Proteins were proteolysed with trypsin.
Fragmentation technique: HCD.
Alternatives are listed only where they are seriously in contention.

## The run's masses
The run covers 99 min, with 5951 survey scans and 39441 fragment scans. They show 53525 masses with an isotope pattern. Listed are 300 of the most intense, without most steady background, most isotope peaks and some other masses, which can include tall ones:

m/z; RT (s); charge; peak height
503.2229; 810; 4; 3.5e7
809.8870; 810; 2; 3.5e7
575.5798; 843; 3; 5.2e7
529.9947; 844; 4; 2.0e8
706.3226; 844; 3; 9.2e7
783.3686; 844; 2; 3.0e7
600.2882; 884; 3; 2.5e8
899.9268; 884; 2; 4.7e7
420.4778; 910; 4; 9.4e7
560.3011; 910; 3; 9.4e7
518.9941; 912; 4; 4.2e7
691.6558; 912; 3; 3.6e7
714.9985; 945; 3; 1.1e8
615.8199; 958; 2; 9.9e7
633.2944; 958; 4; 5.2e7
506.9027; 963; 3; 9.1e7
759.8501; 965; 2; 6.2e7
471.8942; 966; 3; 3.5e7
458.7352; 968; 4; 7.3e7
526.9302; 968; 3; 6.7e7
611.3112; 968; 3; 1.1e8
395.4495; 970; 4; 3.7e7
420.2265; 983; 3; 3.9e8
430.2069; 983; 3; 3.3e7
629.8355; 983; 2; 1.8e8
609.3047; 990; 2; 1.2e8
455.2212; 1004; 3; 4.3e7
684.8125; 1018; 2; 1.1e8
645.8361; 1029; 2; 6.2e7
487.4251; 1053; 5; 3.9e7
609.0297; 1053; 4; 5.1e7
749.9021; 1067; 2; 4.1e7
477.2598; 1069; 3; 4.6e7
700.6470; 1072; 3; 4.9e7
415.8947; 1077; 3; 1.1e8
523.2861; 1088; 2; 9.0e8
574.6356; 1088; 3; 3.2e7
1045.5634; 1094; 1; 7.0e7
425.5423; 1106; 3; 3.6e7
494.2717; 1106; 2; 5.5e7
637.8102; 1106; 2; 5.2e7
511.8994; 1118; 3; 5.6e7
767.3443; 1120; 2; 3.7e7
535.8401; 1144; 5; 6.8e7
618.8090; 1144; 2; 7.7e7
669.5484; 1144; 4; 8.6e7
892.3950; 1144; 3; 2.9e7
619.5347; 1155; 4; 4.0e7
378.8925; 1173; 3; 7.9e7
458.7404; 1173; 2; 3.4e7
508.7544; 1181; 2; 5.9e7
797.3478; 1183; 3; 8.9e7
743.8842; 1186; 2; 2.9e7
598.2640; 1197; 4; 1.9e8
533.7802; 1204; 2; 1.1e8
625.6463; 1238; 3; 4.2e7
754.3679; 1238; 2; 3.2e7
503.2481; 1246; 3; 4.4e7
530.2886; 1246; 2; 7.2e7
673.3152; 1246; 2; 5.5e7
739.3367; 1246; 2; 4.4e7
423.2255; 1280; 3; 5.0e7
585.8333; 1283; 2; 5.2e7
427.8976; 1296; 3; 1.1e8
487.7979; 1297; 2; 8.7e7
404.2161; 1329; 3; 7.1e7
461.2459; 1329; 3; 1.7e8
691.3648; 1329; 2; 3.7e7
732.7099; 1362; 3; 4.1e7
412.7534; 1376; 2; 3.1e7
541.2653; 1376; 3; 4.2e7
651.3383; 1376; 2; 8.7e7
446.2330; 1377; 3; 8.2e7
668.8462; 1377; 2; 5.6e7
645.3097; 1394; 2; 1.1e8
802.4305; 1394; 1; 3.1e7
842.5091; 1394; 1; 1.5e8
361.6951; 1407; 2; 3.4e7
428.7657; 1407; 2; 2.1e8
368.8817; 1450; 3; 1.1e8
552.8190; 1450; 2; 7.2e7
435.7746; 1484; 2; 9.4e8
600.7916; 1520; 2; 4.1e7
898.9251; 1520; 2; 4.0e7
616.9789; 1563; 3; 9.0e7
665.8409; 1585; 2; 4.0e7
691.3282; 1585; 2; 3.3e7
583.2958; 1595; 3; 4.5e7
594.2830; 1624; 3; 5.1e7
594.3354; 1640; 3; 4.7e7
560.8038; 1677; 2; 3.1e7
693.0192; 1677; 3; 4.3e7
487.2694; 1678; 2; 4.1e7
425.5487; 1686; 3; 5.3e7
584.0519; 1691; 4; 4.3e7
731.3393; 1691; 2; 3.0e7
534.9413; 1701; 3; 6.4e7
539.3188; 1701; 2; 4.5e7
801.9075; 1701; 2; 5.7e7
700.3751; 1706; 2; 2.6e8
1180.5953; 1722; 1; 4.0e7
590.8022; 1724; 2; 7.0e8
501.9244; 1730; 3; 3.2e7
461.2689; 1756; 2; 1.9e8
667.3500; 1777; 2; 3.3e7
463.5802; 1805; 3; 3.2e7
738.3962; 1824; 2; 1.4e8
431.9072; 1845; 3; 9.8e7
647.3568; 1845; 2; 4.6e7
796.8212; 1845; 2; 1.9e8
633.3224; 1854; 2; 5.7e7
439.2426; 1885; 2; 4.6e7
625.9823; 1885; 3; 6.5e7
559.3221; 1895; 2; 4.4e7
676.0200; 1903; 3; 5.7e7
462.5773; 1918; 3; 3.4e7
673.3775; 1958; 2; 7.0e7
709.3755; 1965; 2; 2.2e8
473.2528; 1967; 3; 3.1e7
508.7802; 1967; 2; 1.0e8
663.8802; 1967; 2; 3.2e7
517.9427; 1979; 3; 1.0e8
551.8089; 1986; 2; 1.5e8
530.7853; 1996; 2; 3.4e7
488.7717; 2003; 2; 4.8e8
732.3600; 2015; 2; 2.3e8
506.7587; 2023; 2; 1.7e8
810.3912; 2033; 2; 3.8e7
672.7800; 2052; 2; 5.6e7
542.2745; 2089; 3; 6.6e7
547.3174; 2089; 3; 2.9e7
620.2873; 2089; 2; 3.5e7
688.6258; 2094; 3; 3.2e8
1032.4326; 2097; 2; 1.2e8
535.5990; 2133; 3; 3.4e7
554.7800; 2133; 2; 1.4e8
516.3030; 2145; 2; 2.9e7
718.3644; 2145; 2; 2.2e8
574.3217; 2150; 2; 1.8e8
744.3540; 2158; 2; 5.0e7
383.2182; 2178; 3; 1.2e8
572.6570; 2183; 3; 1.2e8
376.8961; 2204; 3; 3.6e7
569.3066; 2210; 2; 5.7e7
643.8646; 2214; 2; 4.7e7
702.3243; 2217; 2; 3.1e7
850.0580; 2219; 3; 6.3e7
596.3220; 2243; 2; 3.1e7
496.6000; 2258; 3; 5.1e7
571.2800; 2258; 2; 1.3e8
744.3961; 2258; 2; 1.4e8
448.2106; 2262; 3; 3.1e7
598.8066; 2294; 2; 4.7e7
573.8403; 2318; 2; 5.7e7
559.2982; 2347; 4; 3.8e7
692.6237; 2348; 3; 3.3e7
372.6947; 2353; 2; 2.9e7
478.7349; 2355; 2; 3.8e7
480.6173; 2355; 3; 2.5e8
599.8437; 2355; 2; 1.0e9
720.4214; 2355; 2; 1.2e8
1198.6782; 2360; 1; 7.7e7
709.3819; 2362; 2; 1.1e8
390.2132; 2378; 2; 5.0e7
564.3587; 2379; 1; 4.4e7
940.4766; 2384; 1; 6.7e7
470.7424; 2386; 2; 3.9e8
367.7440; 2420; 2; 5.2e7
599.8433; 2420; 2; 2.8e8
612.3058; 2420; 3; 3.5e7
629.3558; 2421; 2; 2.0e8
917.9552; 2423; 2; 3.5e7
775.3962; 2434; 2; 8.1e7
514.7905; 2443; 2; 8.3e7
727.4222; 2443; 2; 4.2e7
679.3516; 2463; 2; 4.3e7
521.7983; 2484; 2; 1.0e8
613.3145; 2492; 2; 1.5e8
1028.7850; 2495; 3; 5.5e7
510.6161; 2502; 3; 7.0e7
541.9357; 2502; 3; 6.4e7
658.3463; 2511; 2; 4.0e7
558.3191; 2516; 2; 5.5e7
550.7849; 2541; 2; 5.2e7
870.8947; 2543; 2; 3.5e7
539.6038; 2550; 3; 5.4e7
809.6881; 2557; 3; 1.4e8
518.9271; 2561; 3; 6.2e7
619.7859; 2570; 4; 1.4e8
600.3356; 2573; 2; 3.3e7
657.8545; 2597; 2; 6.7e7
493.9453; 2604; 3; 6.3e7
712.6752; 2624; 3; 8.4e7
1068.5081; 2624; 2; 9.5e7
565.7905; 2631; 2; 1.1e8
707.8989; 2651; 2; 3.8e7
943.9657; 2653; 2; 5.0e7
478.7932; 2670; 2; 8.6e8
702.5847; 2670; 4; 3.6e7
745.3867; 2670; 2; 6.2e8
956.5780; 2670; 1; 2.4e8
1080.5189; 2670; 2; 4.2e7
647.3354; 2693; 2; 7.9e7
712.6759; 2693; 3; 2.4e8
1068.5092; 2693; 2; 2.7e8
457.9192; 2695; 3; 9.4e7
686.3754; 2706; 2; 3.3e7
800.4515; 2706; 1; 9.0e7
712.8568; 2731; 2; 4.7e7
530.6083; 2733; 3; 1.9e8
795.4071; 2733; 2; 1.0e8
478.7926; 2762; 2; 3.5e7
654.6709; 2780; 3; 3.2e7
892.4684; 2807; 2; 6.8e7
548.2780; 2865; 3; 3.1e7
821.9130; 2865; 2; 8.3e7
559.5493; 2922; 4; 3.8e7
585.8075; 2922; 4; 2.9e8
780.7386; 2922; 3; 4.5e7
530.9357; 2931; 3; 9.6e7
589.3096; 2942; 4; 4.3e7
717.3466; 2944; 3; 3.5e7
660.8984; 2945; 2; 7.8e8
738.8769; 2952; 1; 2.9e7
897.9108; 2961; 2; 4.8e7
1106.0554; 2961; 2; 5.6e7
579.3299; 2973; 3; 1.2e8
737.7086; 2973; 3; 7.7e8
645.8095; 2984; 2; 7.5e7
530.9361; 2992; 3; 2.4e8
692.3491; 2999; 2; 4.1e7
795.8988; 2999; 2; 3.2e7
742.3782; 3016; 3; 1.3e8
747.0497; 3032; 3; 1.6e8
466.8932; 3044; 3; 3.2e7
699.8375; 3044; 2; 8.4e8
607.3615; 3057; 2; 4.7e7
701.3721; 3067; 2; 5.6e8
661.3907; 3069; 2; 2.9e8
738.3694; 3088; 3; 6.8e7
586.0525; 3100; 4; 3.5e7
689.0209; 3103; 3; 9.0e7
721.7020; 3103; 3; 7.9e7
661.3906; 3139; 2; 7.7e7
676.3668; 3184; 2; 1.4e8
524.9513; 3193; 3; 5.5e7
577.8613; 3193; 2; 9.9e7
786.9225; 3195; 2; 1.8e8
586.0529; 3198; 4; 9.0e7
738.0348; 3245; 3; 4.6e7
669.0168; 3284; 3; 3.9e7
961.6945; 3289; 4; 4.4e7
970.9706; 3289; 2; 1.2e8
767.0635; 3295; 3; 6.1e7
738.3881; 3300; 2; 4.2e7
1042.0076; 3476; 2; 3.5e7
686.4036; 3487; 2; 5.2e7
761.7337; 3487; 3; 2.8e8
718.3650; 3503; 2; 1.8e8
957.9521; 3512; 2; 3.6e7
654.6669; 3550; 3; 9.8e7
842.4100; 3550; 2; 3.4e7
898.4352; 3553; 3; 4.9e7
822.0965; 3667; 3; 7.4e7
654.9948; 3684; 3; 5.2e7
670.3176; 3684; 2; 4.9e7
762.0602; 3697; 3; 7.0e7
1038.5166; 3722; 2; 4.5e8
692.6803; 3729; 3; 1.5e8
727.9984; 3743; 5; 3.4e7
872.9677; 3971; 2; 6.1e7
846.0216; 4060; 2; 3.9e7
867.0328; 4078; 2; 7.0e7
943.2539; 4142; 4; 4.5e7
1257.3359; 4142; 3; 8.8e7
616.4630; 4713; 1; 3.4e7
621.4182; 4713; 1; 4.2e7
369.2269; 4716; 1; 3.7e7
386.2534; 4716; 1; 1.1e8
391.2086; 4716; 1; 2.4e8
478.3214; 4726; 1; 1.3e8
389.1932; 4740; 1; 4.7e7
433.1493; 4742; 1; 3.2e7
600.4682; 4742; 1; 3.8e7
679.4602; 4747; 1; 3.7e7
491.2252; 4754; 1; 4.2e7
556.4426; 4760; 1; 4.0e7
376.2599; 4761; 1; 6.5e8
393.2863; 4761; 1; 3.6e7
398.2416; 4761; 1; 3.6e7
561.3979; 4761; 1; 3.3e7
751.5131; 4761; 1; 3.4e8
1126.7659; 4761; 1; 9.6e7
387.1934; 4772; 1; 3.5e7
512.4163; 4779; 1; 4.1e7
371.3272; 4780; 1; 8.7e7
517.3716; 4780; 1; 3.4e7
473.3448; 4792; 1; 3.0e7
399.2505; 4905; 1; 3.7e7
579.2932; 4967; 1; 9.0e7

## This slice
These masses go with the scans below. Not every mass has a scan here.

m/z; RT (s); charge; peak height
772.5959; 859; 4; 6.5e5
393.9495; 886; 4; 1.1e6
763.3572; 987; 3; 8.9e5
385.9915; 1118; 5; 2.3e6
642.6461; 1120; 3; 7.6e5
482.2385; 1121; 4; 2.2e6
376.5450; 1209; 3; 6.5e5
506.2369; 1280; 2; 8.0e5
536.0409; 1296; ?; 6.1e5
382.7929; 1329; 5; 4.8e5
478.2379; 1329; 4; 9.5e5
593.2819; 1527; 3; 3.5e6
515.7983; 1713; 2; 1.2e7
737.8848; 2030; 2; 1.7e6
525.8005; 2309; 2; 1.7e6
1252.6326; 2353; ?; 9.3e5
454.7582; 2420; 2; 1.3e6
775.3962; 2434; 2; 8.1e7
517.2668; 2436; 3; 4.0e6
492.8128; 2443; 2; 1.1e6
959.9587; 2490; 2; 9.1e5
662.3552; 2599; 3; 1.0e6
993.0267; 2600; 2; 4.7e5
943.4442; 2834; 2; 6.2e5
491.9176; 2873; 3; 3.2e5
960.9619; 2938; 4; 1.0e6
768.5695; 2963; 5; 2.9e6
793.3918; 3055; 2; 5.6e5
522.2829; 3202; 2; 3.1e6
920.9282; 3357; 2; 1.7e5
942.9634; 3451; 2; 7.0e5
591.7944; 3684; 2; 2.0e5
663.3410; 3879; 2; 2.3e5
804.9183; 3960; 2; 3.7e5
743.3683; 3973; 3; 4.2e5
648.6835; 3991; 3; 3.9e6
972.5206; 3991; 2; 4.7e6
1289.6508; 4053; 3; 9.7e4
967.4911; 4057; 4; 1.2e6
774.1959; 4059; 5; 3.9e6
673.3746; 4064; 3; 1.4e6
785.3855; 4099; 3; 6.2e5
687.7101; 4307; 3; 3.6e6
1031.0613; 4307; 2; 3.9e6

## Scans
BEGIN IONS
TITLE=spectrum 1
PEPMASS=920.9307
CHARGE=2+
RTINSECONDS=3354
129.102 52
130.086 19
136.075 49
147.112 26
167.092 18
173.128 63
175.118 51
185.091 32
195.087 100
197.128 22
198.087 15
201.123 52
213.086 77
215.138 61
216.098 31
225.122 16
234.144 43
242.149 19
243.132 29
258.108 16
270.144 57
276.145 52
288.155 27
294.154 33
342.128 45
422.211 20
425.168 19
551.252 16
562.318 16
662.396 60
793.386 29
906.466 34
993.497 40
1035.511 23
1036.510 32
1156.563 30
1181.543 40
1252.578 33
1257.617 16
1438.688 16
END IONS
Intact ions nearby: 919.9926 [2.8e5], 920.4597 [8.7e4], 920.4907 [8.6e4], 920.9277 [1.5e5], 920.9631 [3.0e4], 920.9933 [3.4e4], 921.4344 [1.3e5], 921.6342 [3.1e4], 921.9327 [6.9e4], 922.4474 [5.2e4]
Peptide matches:
1. EIPDETYSEDGVALFR	good
Labelled peaks:
136.075 imm. Y
175.118 y1
215.138 a2
225.122 b2-H2O
243.132 b2
342.128 int. PDE
662.396 y6
906.466 y8
993.497 y9
1156.563 y10
1257.617 y11

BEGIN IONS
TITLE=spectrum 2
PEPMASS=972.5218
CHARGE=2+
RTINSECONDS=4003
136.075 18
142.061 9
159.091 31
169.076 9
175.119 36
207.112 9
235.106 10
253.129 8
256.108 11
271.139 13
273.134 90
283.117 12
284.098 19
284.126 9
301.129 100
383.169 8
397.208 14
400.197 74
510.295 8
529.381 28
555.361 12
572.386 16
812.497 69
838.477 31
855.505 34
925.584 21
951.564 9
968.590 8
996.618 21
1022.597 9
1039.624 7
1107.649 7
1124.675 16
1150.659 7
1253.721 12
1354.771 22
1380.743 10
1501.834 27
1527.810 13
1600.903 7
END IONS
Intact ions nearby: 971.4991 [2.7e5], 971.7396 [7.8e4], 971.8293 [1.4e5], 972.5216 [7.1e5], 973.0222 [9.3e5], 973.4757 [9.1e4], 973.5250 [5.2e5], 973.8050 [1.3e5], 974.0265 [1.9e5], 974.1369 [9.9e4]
Peptide matches: unidentified

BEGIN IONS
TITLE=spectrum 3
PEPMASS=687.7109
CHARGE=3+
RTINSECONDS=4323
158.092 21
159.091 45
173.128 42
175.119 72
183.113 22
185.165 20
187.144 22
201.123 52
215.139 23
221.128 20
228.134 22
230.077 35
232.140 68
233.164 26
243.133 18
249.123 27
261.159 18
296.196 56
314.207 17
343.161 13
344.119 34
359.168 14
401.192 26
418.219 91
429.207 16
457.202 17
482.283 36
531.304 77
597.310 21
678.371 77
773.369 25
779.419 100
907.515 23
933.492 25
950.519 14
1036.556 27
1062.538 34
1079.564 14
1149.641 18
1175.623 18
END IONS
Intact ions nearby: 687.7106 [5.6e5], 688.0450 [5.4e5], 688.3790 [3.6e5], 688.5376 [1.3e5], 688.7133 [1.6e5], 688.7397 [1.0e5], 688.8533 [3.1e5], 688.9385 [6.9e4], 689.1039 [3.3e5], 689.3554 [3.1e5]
Peptide matches:
1. LSLVNDGGIIEK[Carbamyl]TFLWGR	good
Labelled peaks:
158.092 y1-NH3
159.091 imm. W
173.128 a2
175.119 y1
183.113 b2-H2O
201.123 b2
215.139 int. IE-CO
221.128 int. TF-CO
228.134 int. GGI
230.077 int. ND
232.140 y2
233.164 int. FL-CO
243.133 int. IE
249.123 int. TF
261.159 int. FL
296.196 b3-H2O
314.207 b3
343.161 int. DGGI
344.119 int. NDGG
401.192 y3-NH3
418.219 y3
531.304 y4
678.371 y5
779.419 y6
933.492 y7-NH3
950.519 y7
1062.538 y8-NH3
1079.564 y8
1175.623 y9-NH3

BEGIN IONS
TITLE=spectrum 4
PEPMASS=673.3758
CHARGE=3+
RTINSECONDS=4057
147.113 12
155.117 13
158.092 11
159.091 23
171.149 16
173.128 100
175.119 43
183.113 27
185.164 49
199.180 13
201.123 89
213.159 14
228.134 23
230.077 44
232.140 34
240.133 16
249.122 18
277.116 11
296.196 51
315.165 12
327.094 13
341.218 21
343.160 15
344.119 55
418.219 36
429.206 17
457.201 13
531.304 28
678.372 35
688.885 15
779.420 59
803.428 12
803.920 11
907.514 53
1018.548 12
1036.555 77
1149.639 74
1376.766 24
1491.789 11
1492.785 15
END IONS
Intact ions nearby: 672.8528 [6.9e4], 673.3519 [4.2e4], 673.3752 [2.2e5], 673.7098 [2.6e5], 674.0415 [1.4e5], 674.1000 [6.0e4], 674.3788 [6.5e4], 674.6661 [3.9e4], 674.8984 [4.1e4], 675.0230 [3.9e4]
Against scan 3, the neutral mass is about 43.01 Da lighter. The peaks in common include that scan's b2, y1, y2, y3, y4, y5 and y6. Moved by the same mass: scan 3's y7 to 907.514, y8 to 1036.555.
Peptide matches:
1. LSLVNDGGIIEKTFLWGR	firm
Labelled peaks:
158.092 y1-NH3
159.091 imm. W
173.128 a2
175.119 y1
183.113 b2-H2O
185.164 int. LV-CO
201.123 b2
213.159 int. LV
228.134 int. GGI
230.077 int. ND
232.140 y2
249.122 int. TF
296.196 b3-H2O
341.218 int. GGII
343.160 int. DGGI
344.119 int. NDGG
418.219 y3
531.304 y4
678.372 y5
688.885 y12++
779.420 y6
803.428 y14++
907.514 y7
1018.548 y8-H2O
1036.555 y8
1149.639 y9
1376.766 y12
1491.789 y13
1492.785 y13 isotope

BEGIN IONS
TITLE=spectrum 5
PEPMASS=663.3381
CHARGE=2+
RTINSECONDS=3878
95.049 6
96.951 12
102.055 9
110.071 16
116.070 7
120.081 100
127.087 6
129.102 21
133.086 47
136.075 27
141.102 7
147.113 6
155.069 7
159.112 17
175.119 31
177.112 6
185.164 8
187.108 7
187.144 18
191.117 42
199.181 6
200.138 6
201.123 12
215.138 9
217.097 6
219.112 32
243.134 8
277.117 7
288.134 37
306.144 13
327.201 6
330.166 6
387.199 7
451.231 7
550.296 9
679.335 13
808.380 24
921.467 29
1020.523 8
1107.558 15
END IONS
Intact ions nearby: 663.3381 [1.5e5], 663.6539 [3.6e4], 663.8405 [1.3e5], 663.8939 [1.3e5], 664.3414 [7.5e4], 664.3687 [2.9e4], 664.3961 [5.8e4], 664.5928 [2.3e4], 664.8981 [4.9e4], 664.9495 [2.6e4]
Peptide matches:
1. AFSVIEEVFER	firm
Labelled peaks:
102.055 imm. E
120.081 imm. F
159.112 int. SV-CO
175.119 y1
187.108 int. SV
191.117 a2
215.138 int. IE-CO
219.112 b2
243.134 int. IE
277.117 int. FE
288.134 b3-H2O
306.144 b3
387.199 b4-H2O
451.231 y3
550.296 y4
679.335 y5
808.380 y6
921.467 y7
1020.523 y8
1107.558 y9

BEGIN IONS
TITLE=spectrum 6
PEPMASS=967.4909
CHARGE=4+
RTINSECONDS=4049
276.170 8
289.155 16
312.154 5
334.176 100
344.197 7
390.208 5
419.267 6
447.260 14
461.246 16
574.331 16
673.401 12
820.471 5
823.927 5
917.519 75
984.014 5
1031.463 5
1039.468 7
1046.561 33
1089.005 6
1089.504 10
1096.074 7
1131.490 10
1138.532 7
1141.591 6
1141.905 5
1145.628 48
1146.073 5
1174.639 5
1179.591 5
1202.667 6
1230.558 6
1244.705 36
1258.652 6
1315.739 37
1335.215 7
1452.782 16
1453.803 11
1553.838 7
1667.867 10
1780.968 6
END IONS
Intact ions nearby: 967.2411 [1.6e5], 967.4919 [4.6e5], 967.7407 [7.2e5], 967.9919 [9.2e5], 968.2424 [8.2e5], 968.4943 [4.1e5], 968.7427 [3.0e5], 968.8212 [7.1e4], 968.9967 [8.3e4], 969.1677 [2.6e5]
Peptide matches:
1. AYVIVNDSC[Carbamidomethyl]YHQLVTHWLNTHAVVEPFVIATNR	firm
Labelled peaks:
334.176 b3
344.197 int. PFV
390.208 y3
419.267 a4
447.260 b4
461.246 y4
574.331 y5
673.401 y6
820.471 y7
917.519 y8
1046.561 y9
1145.628 y10
1244.705 y11
1315.739 y12
1452.782 y13
1553.838 y14
1667.867 y15
1780.968 y16

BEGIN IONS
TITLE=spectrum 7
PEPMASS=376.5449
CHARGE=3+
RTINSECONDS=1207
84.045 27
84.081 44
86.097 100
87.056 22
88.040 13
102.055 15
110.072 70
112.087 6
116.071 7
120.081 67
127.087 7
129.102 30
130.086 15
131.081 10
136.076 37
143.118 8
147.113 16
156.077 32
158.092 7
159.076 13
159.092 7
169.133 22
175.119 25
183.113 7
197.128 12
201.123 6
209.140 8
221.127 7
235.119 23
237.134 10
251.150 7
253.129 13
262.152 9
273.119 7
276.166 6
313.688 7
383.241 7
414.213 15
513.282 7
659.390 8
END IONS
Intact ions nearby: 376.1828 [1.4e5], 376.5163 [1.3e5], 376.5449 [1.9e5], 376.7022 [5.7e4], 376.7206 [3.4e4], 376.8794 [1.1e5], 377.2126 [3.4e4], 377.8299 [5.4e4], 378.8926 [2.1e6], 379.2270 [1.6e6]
Peptide matches:
1. TGNPVYLHVK	firm
Labelled peaks:
84.081 imm. K-NH3
86.097 imm. L/I
87.056 imm. N
110.072 imm. H
129.102 y1-H2O
130.086 y1-NH3
131.081 a2
136.076 imm. Y
147.113 y1
159.076 b2
273.119 b3
383.241 y3
414.213 int. YLH
513.282 int. VYLH
659.390 y5

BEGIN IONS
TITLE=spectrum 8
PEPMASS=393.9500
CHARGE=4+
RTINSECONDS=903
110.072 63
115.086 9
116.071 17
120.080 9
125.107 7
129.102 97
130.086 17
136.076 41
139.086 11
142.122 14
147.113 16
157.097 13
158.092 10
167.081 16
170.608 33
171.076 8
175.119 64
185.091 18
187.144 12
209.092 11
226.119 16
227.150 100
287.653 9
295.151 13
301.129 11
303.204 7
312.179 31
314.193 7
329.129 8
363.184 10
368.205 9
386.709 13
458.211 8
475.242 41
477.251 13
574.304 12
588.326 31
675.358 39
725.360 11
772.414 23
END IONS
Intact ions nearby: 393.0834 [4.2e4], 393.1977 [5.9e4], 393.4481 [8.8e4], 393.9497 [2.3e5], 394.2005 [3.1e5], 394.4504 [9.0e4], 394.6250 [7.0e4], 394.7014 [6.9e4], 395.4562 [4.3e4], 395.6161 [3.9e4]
Peptide matches:
1. LTN[Deamidated]KNNDPSLYHR	speculative
2. LTNKN[Deamidated]NDPSLYHR	speculative
3. LTNKNN[Deamidated]DPSLYHR	speculative
Labelled peaks (first sequence):
110.072 imm. H
136.076 imm. Y
157.097 int. PS-CO
158.092 y1-NH3
167.081 int. PS-H2O
175.119 y1
185.091 int. PS
187.144 a2
295.151 y2-NH3
301.129 int. YH
312.179 y2
386.709 y6++
458.211 y3-NH3
475.242 y3
588.326 y4
675.358 y5
772.414 y6

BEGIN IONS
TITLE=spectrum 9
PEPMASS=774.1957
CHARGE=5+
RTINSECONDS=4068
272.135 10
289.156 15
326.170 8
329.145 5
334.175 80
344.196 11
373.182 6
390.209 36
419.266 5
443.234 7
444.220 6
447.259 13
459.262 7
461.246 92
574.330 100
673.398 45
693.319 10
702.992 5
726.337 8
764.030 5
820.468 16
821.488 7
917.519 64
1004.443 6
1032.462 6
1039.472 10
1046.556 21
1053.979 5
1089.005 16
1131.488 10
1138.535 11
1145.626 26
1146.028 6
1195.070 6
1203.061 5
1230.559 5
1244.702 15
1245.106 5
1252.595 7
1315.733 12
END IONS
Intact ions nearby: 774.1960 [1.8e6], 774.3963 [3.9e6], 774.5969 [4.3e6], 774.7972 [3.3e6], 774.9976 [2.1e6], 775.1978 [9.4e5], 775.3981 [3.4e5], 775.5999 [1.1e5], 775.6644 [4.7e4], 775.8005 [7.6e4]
Same neutral mass as scan 6, in a different charge state and at about the same time. The peaks in common include that scan's y5, y6, y7, y8, y9, y10, y11 and y12.
Peptide matches:
1. AYVIVNDSC[Carbamidomethyl]YHQLVTHWLNTHAVVEPFVIATNR	good
Labelled peaks:
272.135 y2-NH3
326.170 int. VEP
329.145 int. VND
334.175 b3
344.196 int. PFV
373.182 y3-NH3
390.209 y3
419.266 a4
443.234 y4-H2O
444.220 y4-NH3
447.259 b4
459.262 y8++
461.246 y4
574.330 y5
673.398 y6
820.468 y7
917.519 y8
1004.443 b9-H2O
1046.556 y9
1145.626 y10
1244.702 y11
1315.733 y12

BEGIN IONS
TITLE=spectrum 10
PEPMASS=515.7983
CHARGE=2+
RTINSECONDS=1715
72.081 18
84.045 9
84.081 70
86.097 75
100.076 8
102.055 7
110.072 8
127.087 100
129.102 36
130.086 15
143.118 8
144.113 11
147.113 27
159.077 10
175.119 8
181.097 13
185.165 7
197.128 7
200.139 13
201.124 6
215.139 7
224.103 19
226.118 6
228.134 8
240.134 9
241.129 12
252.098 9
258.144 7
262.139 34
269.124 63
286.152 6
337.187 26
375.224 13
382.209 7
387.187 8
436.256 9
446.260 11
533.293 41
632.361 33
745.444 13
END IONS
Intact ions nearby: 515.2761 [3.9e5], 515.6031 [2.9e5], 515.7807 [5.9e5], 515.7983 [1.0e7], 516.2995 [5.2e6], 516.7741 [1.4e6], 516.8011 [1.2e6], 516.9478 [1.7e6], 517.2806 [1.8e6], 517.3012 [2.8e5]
Peptide matches:
1. K[Carbamyl]NIVSALDK	good
Labelled peaks:
72.081 imm. V
84.081 imm. K-NH3
86.097 imm. L/I
129.102 y1-H2O
130.086 y1-NH3
144.113 a1
147.113 y1
159.077 int. SA
200.139 int. NI-CO
228.134 int. NI
258.144 y5-H2O++
262.139 y2
269.124 b2-NH3
286.152 b2
375.224 y3
382.209 b3-NH3
387.187 int. SALD
446.260 y4
533.293 y5
632.361 y6
745.444 y7

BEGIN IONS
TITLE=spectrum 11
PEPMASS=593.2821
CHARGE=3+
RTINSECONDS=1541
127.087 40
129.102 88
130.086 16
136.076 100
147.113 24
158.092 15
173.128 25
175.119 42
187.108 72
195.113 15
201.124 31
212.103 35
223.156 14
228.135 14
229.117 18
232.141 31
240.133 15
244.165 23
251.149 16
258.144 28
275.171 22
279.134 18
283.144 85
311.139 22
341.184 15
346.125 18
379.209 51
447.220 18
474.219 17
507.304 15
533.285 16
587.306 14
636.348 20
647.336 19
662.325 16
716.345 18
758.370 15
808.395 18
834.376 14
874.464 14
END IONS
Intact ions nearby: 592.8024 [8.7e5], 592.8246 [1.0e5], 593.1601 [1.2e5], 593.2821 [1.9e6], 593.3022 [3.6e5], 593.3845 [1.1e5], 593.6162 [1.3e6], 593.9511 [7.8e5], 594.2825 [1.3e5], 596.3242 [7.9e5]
Peptide matches: no confident match

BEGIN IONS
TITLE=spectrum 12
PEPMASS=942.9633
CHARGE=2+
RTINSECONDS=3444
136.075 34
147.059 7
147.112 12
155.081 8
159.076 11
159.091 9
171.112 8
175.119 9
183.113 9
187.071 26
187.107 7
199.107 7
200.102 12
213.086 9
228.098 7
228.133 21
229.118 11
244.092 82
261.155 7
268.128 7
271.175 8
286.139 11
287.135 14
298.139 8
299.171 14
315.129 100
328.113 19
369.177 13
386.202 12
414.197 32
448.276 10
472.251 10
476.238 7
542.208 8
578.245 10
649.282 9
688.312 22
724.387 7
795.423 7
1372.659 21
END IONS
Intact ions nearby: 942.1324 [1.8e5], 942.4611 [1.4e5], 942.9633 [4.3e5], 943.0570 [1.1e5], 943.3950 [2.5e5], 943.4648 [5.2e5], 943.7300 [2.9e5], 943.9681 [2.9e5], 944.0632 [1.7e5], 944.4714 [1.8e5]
Peptide matches:
1. DAGAVVPTSYEAFETSIK	firm
Labelled peaks:
136.075 imm. Y
147.112 y1
159.076 a2
171.112 int. AV
187.071 b2
199.107 int. PT
200.102 int. AGA
228.133 int. GAV
244.092 b3
268.128 int. PTS-H2O
286.139 int. PTS
287.135 a4
299.171 int. AGAV
315.129 b4
386.202 a5
414.197 b5
448.276 y4
578.245 int. PTSYE
649.282 int. PTSYEA
724.387 y6
795.423 y7
1372.659 y12

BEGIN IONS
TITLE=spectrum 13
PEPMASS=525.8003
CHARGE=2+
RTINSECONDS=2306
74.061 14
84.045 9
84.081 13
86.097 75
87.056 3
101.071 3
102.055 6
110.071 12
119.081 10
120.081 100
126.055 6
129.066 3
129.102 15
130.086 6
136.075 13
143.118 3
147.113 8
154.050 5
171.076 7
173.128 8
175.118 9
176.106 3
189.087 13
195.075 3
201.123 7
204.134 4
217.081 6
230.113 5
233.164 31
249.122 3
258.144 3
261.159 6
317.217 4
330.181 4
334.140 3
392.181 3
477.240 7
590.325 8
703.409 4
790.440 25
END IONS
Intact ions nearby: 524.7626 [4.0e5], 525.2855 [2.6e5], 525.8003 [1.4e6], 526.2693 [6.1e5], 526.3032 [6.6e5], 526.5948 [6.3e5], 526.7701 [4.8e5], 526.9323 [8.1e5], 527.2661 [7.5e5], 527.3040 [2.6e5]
Peptide matches:
1. FISLISNTR	firm
Labelled peaks:
74.061 imm. T
86.097 imm. L/I
87.056 imm. N
120.081 imm. F
173.128 int. IS-CO
175.118 y1
201.123 int. IS
233.164 a2
261.159 b2
330.181 b3-H2O
477.240 y4
590.325 y5
703.409 y6
790.440 y7

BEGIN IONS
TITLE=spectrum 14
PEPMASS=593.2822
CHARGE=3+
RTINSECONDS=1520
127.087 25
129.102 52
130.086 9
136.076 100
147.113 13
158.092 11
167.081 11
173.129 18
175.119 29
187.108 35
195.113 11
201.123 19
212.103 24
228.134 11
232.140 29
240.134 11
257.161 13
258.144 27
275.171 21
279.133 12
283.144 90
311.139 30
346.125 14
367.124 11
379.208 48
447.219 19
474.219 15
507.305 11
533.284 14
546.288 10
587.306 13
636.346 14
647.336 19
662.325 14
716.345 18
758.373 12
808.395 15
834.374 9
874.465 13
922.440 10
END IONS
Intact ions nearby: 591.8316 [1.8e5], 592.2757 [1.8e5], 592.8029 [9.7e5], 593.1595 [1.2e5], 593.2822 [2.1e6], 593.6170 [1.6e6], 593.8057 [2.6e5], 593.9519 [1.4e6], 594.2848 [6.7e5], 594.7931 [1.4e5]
Peptide matches: no peptide assigned

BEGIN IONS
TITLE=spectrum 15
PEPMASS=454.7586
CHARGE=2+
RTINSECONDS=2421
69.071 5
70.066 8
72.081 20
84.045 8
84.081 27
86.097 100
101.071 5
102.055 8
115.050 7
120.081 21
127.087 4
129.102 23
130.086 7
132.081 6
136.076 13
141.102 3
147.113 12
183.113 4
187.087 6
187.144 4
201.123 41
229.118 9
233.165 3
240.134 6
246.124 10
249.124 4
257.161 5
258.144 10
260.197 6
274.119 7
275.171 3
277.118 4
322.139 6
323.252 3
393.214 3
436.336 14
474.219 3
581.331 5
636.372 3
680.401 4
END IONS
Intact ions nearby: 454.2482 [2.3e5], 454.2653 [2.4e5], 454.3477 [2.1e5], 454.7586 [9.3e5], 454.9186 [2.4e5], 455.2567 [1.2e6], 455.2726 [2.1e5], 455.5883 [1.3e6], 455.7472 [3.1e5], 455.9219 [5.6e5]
Peptide matches:
1. DLVTGYLK	good
Labelled peaks:
72.081 imm. V
84.081 imm. K-NH3
86.097 imm. L/I
129.102 y1-H2O
130.086 y1-NH3
136.076 imm. Y
147.113 y1
201.123 a2
229.118 b2
240.134 int. VTG-H2O
258.144 int. VTG
260.197 y2
322.139 int. TGY
581.331 y5
680.401 y6

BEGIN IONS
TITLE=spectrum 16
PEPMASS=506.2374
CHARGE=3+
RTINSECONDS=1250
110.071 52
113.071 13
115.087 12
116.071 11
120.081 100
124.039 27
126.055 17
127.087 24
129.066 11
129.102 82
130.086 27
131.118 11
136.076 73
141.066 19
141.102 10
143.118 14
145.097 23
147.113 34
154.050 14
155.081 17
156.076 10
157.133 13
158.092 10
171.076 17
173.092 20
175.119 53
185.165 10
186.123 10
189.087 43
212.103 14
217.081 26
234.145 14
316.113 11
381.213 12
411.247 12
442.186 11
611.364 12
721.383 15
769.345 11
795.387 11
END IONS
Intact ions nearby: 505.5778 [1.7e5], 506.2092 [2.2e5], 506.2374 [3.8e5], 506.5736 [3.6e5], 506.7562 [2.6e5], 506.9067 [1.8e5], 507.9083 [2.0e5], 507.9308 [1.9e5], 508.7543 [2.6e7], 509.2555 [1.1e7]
Peptide matches:
1. QEYDESGPSIVHR	speculative
Labelled peaks:
110.071 imm. H
136.076 imm. Y
158.092 y1-NH3
175.119 y1
411.247 y3
611.364 y5

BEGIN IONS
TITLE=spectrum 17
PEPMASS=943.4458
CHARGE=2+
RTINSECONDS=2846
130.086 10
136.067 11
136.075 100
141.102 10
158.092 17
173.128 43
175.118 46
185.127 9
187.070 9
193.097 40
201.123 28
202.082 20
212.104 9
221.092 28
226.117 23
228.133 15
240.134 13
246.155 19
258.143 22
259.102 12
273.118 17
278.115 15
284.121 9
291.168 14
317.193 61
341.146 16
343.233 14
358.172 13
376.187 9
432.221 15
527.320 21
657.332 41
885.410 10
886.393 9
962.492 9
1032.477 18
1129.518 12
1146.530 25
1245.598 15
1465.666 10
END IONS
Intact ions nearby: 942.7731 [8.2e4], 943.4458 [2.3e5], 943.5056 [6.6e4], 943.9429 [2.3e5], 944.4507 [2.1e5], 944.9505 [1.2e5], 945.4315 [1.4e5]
Peptide matches:
1. SLGYGYVNFNNPQDAAR	firm
Labelled peaks:
136.075 imm. Y
158.092 y1-NH3
173.128 a2
175.118 y1
187.070 int. DA
193.097 int. GY-CO
201.123 b2
212.104 int. NP
221.092 int. GY
226.117 int. PQ
240.134 b3-H2O
246.155 y2
258.143 b3
278.115 int. GYG
317.193 y3
341.146 int. PQD
432.221 y4
657.332 y6
885.410 y8
1032.477 y9
1129.518 y10-NH3
1146.530 y10
1245.598 y11
1465.666 y13

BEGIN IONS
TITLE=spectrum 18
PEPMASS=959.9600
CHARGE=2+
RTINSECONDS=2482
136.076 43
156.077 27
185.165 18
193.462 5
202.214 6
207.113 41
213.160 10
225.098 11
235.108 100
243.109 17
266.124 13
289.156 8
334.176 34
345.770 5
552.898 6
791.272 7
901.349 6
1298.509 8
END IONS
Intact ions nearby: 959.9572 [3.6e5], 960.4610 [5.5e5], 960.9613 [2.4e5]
Peptide matches:
1. AYVIVNDSC[Carbamidomethyl]YHQLVTH	tentative
Labelled peaks:
136.076 imm. Y
156.077 y1
185.165 int. VI-CO
207.113 a2
213.160 int. VI
235.108 b2
266.124 int. HQ
334.176 b3

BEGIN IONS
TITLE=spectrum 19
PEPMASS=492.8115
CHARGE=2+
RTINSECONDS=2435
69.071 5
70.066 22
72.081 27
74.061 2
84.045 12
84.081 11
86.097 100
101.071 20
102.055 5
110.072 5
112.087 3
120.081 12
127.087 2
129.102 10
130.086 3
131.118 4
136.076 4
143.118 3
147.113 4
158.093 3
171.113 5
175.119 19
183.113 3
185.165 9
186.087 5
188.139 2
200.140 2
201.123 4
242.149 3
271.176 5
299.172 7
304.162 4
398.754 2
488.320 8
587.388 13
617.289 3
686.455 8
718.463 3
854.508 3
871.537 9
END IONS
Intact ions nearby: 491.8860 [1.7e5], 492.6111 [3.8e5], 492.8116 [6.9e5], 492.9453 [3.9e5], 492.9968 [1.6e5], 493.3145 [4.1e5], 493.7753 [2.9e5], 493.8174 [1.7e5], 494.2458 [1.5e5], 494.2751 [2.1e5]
Peptide matches:
1. IGQVVSLLR	firm
Labelled peaks:
72.081 imm. V
84.045 imm. Q-NH3
86.097 imm. L/I
101.071 imm. Q
112.087 imm. R-NH3
143.118 a2
158.093 y1-NH3
171.113 b2
175.119 y1
183.113 int. SL-H2O
186.087 int. GQ
201.123 int. SL
271.176 a3
299.172 b3
398.754 y7-H2O++
488.320 y4
587.388 y5
686.455 y6
854.508 y8-NH3
871.537 y8

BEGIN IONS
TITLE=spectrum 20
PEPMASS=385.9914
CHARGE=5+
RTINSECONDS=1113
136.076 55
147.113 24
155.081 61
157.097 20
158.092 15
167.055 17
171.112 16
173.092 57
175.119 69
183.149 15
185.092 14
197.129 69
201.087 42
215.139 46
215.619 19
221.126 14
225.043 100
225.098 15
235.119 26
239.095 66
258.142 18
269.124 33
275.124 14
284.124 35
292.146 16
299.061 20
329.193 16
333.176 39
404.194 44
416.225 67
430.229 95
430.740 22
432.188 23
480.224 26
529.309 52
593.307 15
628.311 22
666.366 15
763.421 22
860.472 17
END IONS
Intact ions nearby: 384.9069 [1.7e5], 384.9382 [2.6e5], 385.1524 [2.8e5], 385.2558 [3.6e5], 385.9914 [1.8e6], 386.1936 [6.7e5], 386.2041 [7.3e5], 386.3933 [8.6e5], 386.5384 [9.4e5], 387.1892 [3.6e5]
Peptide matches:
1. AELPTEHHSPPHLSAM[Oxidation]R	good
Labelled peaks:
158.092 y1-NH3
173.092 a2
175.119 y1
201.087 b2
329.193 y3-CH4SO
416.225 y4-CH4SO
480.224 y4
529.309 y5-CH4SO
593.307 y5
666.366 y6-CH4SO
763.421 y7-CH4SO
860.472 y8-CH4SO

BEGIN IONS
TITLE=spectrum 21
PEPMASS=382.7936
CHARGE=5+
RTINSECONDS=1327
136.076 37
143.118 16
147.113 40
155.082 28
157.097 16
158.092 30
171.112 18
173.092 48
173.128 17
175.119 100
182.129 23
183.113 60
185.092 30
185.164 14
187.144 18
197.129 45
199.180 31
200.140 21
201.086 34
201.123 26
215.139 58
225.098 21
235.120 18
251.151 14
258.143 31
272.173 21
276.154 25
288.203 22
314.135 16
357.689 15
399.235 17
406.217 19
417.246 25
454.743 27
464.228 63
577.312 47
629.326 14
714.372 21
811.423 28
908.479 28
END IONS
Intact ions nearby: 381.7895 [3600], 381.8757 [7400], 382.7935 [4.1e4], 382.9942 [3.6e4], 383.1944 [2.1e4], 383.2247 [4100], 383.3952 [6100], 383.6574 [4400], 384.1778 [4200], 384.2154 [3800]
Against scan 20, this peptide measures about 15.99 Da lighter. The peaks in common include that scan's b2 and y1. Shifted by that mass: that scan's y4 to 464.228, y5 to 577.312.
Peptide matches:
1. AELPTEHHSPPHLSAMR	good
Labelled peaks:
158.092 y1-NH3
173.092 a2
175.119 y1
201.086 b2
357.689 y6++
406.217 y7++
454.743 y8++
464.228 y4
577.312 y5
714.372 y6
811.423 y7
908.479 y8

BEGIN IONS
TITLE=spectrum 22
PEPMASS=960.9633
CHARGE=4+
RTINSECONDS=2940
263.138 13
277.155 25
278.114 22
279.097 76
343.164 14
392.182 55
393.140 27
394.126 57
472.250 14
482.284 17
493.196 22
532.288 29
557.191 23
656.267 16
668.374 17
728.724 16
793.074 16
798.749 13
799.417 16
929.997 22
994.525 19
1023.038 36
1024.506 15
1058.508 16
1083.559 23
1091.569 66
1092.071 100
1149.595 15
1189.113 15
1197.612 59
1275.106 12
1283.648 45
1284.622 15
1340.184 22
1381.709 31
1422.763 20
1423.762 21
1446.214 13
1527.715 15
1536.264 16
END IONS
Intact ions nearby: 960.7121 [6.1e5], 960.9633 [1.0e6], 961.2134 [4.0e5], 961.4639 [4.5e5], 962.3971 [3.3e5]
Peptide matches:
1. IYDYDVYNDLGNPDHGEHLARPILGGSSTHPYPR as its M+2 isotope	good
Labelled peaks:
277.155 b2
343.164 int. NDL
392.182 b3
393.140 int. YND
394.126 int. DYD
493.196 int. DYDV
532.288 y4
557.191 int. YDYD
798.749 y22+++
929.997 y17++
994.525 y18++
1023.038 y19++
1058.508 y10
1091.569 y20++
1092.071 y20++ isotope
1189.113 y22-NH3++
1197.612 y22++
1381.709 y13

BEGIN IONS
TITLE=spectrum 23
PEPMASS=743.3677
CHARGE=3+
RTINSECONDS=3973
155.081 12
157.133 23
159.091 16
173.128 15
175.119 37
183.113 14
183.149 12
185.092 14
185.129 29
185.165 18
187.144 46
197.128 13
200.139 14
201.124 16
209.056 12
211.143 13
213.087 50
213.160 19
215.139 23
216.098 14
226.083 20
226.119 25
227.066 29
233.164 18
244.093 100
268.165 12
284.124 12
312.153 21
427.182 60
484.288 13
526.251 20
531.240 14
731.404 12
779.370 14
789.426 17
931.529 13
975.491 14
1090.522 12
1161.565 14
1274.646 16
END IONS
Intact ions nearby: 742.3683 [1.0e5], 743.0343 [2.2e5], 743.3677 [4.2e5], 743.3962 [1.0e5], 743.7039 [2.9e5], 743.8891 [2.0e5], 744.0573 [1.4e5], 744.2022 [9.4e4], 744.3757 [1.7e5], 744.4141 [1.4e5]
Peptide matches:
1. DQAPDVDVLLADADGTFHSIK as its M+1 isotope	good
Labelled peaks:
216.098 a2
226.083 b2-H2O
227.066 b2-NH3
244.093 b2
284.124 int. APD
427.182 int. PDVD
484.288 y4
526.251 int. PDVDV
789.426 y7
975.491 y9
1090.522 y10
1161.565 y11
1274.646 y12

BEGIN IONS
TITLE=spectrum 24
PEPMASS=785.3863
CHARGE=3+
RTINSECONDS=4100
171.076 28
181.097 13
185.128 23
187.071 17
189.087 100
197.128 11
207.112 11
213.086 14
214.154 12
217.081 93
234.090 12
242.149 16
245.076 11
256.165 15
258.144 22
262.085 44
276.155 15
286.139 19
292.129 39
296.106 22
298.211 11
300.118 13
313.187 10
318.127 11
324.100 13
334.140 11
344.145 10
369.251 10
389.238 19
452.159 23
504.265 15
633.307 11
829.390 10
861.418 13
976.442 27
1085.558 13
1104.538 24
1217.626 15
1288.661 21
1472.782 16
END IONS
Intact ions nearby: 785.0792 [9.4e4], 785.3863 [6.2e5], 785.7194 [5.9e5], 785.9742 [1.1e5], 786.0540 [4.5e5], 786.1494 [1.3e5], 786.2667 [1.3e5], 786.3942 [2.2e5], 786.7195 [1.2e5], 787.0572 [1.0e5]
Peptide matches:
1. SETC[Carbamidomethyl]YQIALAIKDEVEDLEK	firm
Labelled peaks:
185.128 int. IA
189.087 a2
214.154 int. QI-CO
217.081 b2
234.090 int. TC[Carbamidomethyl]-CO
242.149 int. QI
245.076 int. DE
256.165 int. ALA
258.144 y2-H2O
262.085 int. TC[Carbamidomethyl]
276.155 y2
292.129 int. YQ
296.106 int. C[Carbamidomethyl]Y-CO
298.211 int. IAL
300.118 b3-H2O
313.187 int. QIA
318.127 b3
324.100 int. C[Carbamidomethyl]Y
344.145 int. DEV
369.251 int. IALA
389.238 y3
452.159 int. C[Carbamidomethyl]YQ
504.265 y4
633.307 y5
861.418 y7
976.442 y8
1104.538 y9
1217.626 y10
1288.661 y11
1472.782 y13

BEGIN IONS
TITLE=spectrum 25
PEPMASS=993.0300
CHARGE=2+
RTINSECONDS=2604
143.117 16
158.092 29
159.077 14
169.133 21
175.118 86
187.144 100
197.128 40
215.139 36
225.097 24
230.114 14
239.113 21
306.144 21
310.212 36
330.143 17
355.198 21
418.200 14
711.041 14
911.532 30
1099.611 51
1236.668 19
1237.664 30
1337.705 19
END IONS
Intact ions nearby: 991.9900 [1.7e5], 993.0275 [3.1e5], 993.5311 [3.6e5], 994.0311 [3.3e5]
Peptide matches:
1. TITGFQTHSTPVLLAAGDR	good
Labelled peaks:
158.092 y1-NH3
159.077 int. TG
175.118 y1
187.144 a2
197.128 b2-H2O
215.139 b2
225.097 int. HS
230.114 int. QT
239.113 int. TH
306.144 int. TGF
310.212 int. PVL
330.143 y3-NH3
355.198 b4-H2O
418.200 y4
911.532 y9
1099.611 y11
1236.668 y12
1337.705 y13

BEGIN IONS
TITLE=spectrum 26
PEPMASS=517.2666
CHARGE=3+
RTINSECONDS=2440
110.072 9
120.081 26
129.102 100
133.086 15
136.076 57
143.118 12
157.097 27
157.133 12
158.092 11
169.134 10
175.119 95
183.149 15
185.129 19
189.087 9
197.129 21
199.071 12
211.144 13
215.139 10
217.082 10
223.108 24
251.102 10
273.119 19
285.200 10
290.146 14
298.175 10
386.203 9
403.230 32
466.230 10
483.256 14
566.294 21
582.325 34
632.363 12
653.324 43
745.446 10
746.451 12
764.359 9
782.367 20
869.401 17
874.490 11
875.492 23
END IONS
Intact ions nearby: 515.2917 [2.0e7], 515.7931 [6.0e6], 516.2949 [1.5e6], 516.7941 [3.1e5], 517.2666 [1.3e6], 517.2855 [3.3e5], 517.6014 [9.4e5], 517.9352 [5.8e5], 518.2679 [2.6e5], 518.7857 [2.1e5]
Peptide matches:
1. VPLSANVSESYLDR	firm
Labelled peaks:
136.076 imm. Y
158.092 y1-NH3
169.134 a2
175.119 y1
183.149 int. PL-CO
189.087 int. SE-CO
197.129 b2
199.071 int. SE-H2O
211.144 int. PL
217.082 int. SE
223.108 int. SY-CO
251.102 int. SY
273.119 y2-NH3
290.146 y2
298.175 int. PLS
386.203 y3-NH3
403.230 y3
483.256 int. PLSAN
566.294 y4
582.325 b6
653.324 y5
764.359 y6-H2O
782.367 y6
869.401 y7

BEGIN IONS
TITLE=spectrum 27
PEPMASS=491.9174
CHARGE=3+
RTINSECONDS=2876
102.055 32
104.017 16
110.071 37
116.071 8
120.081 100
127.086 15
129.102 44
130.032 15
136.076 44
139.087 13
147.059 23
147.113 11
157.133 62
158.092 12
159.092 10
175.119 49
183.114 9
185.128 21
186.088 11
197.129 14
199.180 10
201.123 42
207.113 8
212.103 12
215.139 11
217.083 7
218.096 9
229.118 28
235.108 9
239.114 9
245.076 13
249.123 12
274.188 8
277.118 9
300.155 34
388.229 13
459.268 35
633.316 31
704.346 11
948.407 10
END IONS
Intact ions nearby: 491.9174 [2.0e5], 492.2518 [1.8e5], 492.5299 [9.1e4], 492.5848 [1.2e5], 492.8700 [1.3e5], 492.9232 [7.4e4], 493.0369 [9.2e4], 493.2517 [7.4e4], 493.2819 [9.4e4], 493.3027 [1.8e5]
Peptide matches:
1. AIDLIDEAC[Propionamide]ANVR	good
Labelled peaks:
102.055 imm. E
157.133 a2
158.092 y1-NH3
175.119 y1
185.128 b2
274.188 y2
300.155 b3
388.229 y3
459.268 y4
633.316 y5
704.346 y6
948.407 y8

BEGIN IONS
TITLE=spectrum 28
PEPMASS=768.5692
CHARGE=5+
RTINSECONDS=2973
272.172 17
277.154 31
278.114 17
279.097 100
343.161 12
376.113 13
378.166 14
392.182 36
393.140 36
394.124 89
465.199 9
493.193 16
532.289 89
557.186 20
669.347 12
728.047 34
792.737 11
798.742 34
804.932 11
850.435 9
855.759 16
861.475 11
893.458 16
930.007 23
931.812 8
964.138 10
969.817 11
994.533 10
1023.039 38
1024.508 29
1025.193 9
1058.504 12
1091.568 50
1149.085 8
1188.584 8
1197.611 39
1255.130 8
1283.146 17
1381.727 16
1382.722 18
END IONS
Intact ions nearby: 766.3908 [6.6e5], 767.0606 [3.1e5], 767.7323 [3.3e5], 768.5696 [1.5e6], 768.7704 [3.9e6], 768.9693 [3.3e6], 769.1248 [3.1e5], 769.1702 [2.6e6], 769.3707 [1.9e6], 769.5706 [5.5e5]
Peptide matches:
1. IYDYDVYNDLGNPDHGEHLARPILGGSSTHPYPR	firm
Labelled peaks:
272.172 y2
277.154 b2
278.114 int. YN
279.097 int. YD
343.161 int. NDL
378.166 int. YDV
392.182 b3
393.140 int. YND
394.124 int. DYD
493.193 int. DYDV
532.289 y4
557.186 int. YDYD
669.347 y5
728.047 y20+++
798.742 y22+++
804.932 y15++
855.759 y24+++
861.475 y16++
893.458 y25+++
930.007 y17++
969.817 y27+++
994.533 y18++
1023.039 y19++
1058.504 y10
1091.568 y20++
1149.085 y21++
1197.611 y22++
1283.146 y24++
1381.727 y13
1382.722 y13 isotope

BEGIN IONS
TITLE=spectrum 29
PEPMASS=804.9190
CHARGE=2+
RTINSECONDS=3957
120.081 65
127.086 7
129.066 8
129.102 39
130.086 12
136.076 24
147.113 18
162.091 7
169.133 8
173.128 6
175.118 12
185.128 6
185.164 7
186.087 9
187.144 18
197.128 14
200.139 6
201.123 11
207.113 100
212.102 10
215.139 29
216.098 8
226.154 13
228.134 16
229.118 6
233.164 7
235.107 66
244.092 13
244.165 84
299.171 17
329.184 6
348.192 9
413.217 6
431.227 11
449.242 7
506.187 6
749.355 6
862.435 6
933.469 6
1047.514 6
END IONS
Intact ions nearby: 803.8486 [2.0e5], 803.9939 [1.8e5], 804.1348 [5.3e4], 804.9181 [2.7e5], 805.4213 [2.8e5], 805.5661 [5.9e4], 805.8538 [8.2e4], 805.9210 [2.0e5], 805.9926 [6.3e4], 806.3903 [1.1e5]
Peptide matches:
1. SFLTLNALNEFDPK	firm
Labelled peaks:
120.081 imm. F
129.102 y1-H2O
130.086 y1-NH3
147.113 y1
185.128 int. AL
186.087 int. NA
187.144 int. LT-CO
197.128 int. LT-H2O
200.139 int. LN-CO
207.113 a2
215.139 int. LT
216.098 int. NE-CO
226.154 y2-H2O
228.134 int. LN
235.107 b2
244.092 int. NE
244.165 y2
299.171 int. LNA
329.184 int. TLN
348.192 b3
413.217 int. NALN
431.227 b4-H2O
449.242 b4
506.187 int. NEFD
749.355 y6
862.435 y7
933.469 y8
1047.514 y9

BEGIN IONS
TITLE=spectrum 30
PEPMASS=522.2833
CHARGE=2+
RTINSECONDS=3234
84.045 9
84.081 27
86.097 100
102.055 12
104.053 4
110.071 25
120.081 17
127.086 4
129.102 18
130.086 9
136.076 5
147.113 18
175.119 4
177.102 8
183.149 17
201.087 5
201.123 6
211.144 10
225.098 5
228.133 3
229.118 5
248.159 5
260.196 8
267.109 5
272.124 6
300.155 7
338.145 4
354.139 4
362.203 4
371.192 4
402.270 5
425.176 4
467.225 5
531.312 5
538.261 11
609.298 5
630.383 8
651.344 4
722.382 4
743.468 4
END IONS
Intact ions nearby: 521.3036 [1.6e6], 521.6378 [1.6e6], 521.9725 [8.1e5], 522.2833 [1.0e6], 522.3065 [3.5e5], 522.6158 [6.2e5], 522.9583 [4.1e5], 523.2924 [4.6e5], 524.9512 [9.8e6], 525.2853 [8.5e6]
Peptide matches:
1. EHALSALFR	fair
Labelled peaks:
84.045 imm. E-H2O
86.097 imm. L/I
102.055 a1
110.071 imm. H
120.081 imm. F
175.119 y1
267.109 b2
338.145 b3
538.261 b5
609.298 b6
722.382 b7
Likely interfering peptide: LSHEALAPLVEAALK, 3+, precursor 521.30. Ions: y1 147.113, b2 201.123, y2 260.196, y4 402.270, b4 467.225, y5 531.312, y6 630.383, b6 651.344, y7 743.468

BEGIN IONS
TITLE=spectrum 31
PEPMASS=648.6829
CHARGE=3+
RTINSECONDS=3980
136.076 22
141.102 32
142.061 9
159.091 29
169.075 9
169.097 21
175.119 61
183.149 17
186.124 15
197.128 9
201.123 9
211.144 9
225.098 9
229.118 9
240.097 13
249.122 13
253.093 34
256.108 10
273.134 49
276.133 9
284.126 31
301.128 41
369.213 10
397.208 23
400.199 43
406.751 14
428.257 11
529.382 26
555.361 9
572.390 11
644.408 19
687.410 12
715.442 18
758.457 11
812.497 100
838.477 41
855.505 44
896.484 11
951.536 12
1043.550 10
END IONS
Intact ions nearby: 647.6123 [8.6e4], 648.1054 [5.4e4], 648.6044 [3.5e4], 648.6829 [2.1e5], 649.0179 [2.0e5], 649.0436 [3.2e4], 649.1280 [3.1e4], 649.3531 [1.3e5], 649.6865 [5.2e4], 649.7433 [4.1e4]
Peptide matches:
1. NWVFTEQALPADLIK[Carbamyl]R	tentative
Labelled peaks:
141.102 int. PA-CO
159.091 imm. W
169.097 int. PA
175.119 y1
183.149 int. LP-CO
201.123 int. DL-CO
211.144 int. LP
229.118 int. DL
249.122 int. FT
273.134 a2
284.126 int. PAD
301.128 b2
397.208 int. LPAD
400.199 b3
428.257 y7++
555.361 y4-NH3
572.390 y4
687.410 y5
758.457 y6
838.477 y7-NH3
855.505 y7

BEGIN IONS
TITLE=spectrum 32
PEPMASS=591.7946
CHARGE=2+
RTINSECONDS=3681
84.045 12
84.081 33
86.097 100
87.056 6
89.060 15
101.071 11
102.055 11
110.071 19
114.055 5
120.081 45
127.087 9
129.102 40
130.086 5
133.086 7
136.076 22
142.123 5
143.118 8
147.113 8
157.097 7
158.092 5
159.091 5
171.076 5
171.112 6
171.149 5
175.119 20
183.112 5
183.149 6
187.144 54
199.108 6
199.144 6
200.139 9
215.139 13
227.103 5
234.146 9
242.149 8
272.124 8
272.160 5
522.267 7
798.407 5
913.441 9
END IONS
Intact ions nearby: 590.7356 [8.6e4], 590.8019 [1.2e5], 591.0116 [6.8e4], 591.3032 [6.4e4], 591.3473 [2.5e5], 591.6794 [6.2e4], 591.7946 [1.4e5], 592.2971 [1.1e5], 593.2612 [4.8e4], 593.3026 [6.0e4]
Peptide matches:
1. [Acetyl]-AGVDYLAFER	firm
Labelled peaks:
84.045 imm. E-H2O
86.097 imm. L/I
102.055 imm. E
114.055 b1
120.081 imm. F
129.102 int. GV-CO
136.076 imm. Y
157.097 int. GV
158.092 y1-NH3
171.076 b2
175.119 y1
242.149 a3
272.124 int. GVD
522.267 y4
798.407 y6
913.441 y7

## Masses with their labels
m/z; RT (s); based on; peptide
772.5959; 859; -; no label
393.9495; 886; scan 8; LTN[Deamidated]KNNDPSLYHR (uncertain)
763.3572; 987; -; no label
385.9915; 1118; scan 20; AELPTEHHSPPHLSAM[Oxidation]R
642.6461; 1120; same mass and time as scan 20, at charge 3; AELPTEHHSPPHLSAM[Oxidation]R
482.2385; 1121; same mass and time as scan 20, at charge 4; AELPTEHHSPPHLSAM[Oxidation]R
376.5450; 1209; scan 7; TGNPVYLHVK
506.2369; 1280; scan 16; QEYDESGPSIVHR (only a guess)
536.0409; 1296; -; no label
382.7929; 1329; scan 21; AELPTEHHSPPHLSAMR
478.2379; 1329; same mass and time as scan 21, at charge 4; AELPTEHHSPPHLSAMR
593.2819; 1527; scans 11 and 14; no label
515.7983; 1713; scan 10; K[Carbamyl]NIVSALDK
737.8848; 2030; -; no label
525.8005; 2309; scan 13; FISLISNTR
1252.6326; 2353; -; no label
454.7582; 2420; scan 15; DLVTGYLK
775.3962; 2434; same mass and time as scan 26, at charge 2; VPLSANVSESYLDR
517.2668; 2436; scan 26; VPLSANVSESYLDR
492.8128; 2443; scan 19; IGQVVSLLR
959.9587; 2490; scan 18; AYVIVNDSC[Carbamidomethyl]YHQLVTH (uncertain)
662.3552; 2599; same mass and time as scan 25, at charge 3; TITGFQTHSTPVLLAAGDR
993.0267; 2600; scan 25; TITGFQTHSTPVLLAAGDR
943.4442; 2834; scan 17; SLGYGYVNFNNPQDAAR
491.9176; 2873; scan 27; AIDLIDEAC[Propionamide]ANVR
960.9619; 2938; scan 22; IYDYDVYNDLGNPDHGEHLARPILGGSSTHPYPR as its M+2 isotope
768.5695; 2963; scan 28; IYDYDVYNDLGNPDHGEHLARPILGGSSTHPYPR
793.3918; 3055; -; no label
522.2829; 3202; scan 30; EHALSALFR (uncertain)
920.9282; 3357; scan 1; EIPDETYSEDGVALFR
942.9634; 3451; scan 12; DAGAVVPTSYEAFETSIK
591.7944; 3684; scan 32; [Acetyl]-AGVDYLAFER
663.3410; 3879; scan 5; AFSVIEEVFER
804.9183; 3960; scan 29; SFLTLNALNEFDPK
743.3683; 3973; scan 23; DQAPDVDVLLADADGTFHSIK as its M+1 isotope
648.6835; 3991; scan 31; NWVFTEQALPADLIK[Carbamyl]R (only a guess)
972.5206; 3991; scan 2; no label
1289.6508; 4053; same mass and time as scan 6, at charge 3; AYVIVNDSC[Carbamidomethyl]YHQLVTHWLNTHAVVEPFVIATNR
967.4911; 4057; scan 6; AYVIVNDSC[Carbamidomethyl]YHQLVTHWLNTHAVVEPFVIATNR
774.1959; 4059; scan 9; AYVIVNDSC[Carbamidomethyl]YHQLVTHWLNTHAVVEPFVIATNR
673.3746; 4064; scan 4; LSLVNDGGIIEKTFLWGR
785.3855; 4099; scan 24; SETC[Carbamidomethyl]YQIALAIKDEVEDLEK
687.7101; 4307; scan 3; LSLVNDGGIIEK[Carbamyl]TFLWGR
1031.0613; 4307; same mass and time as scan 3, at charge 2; LSLVNDGGIIEK[Carbamyl]TFLWGR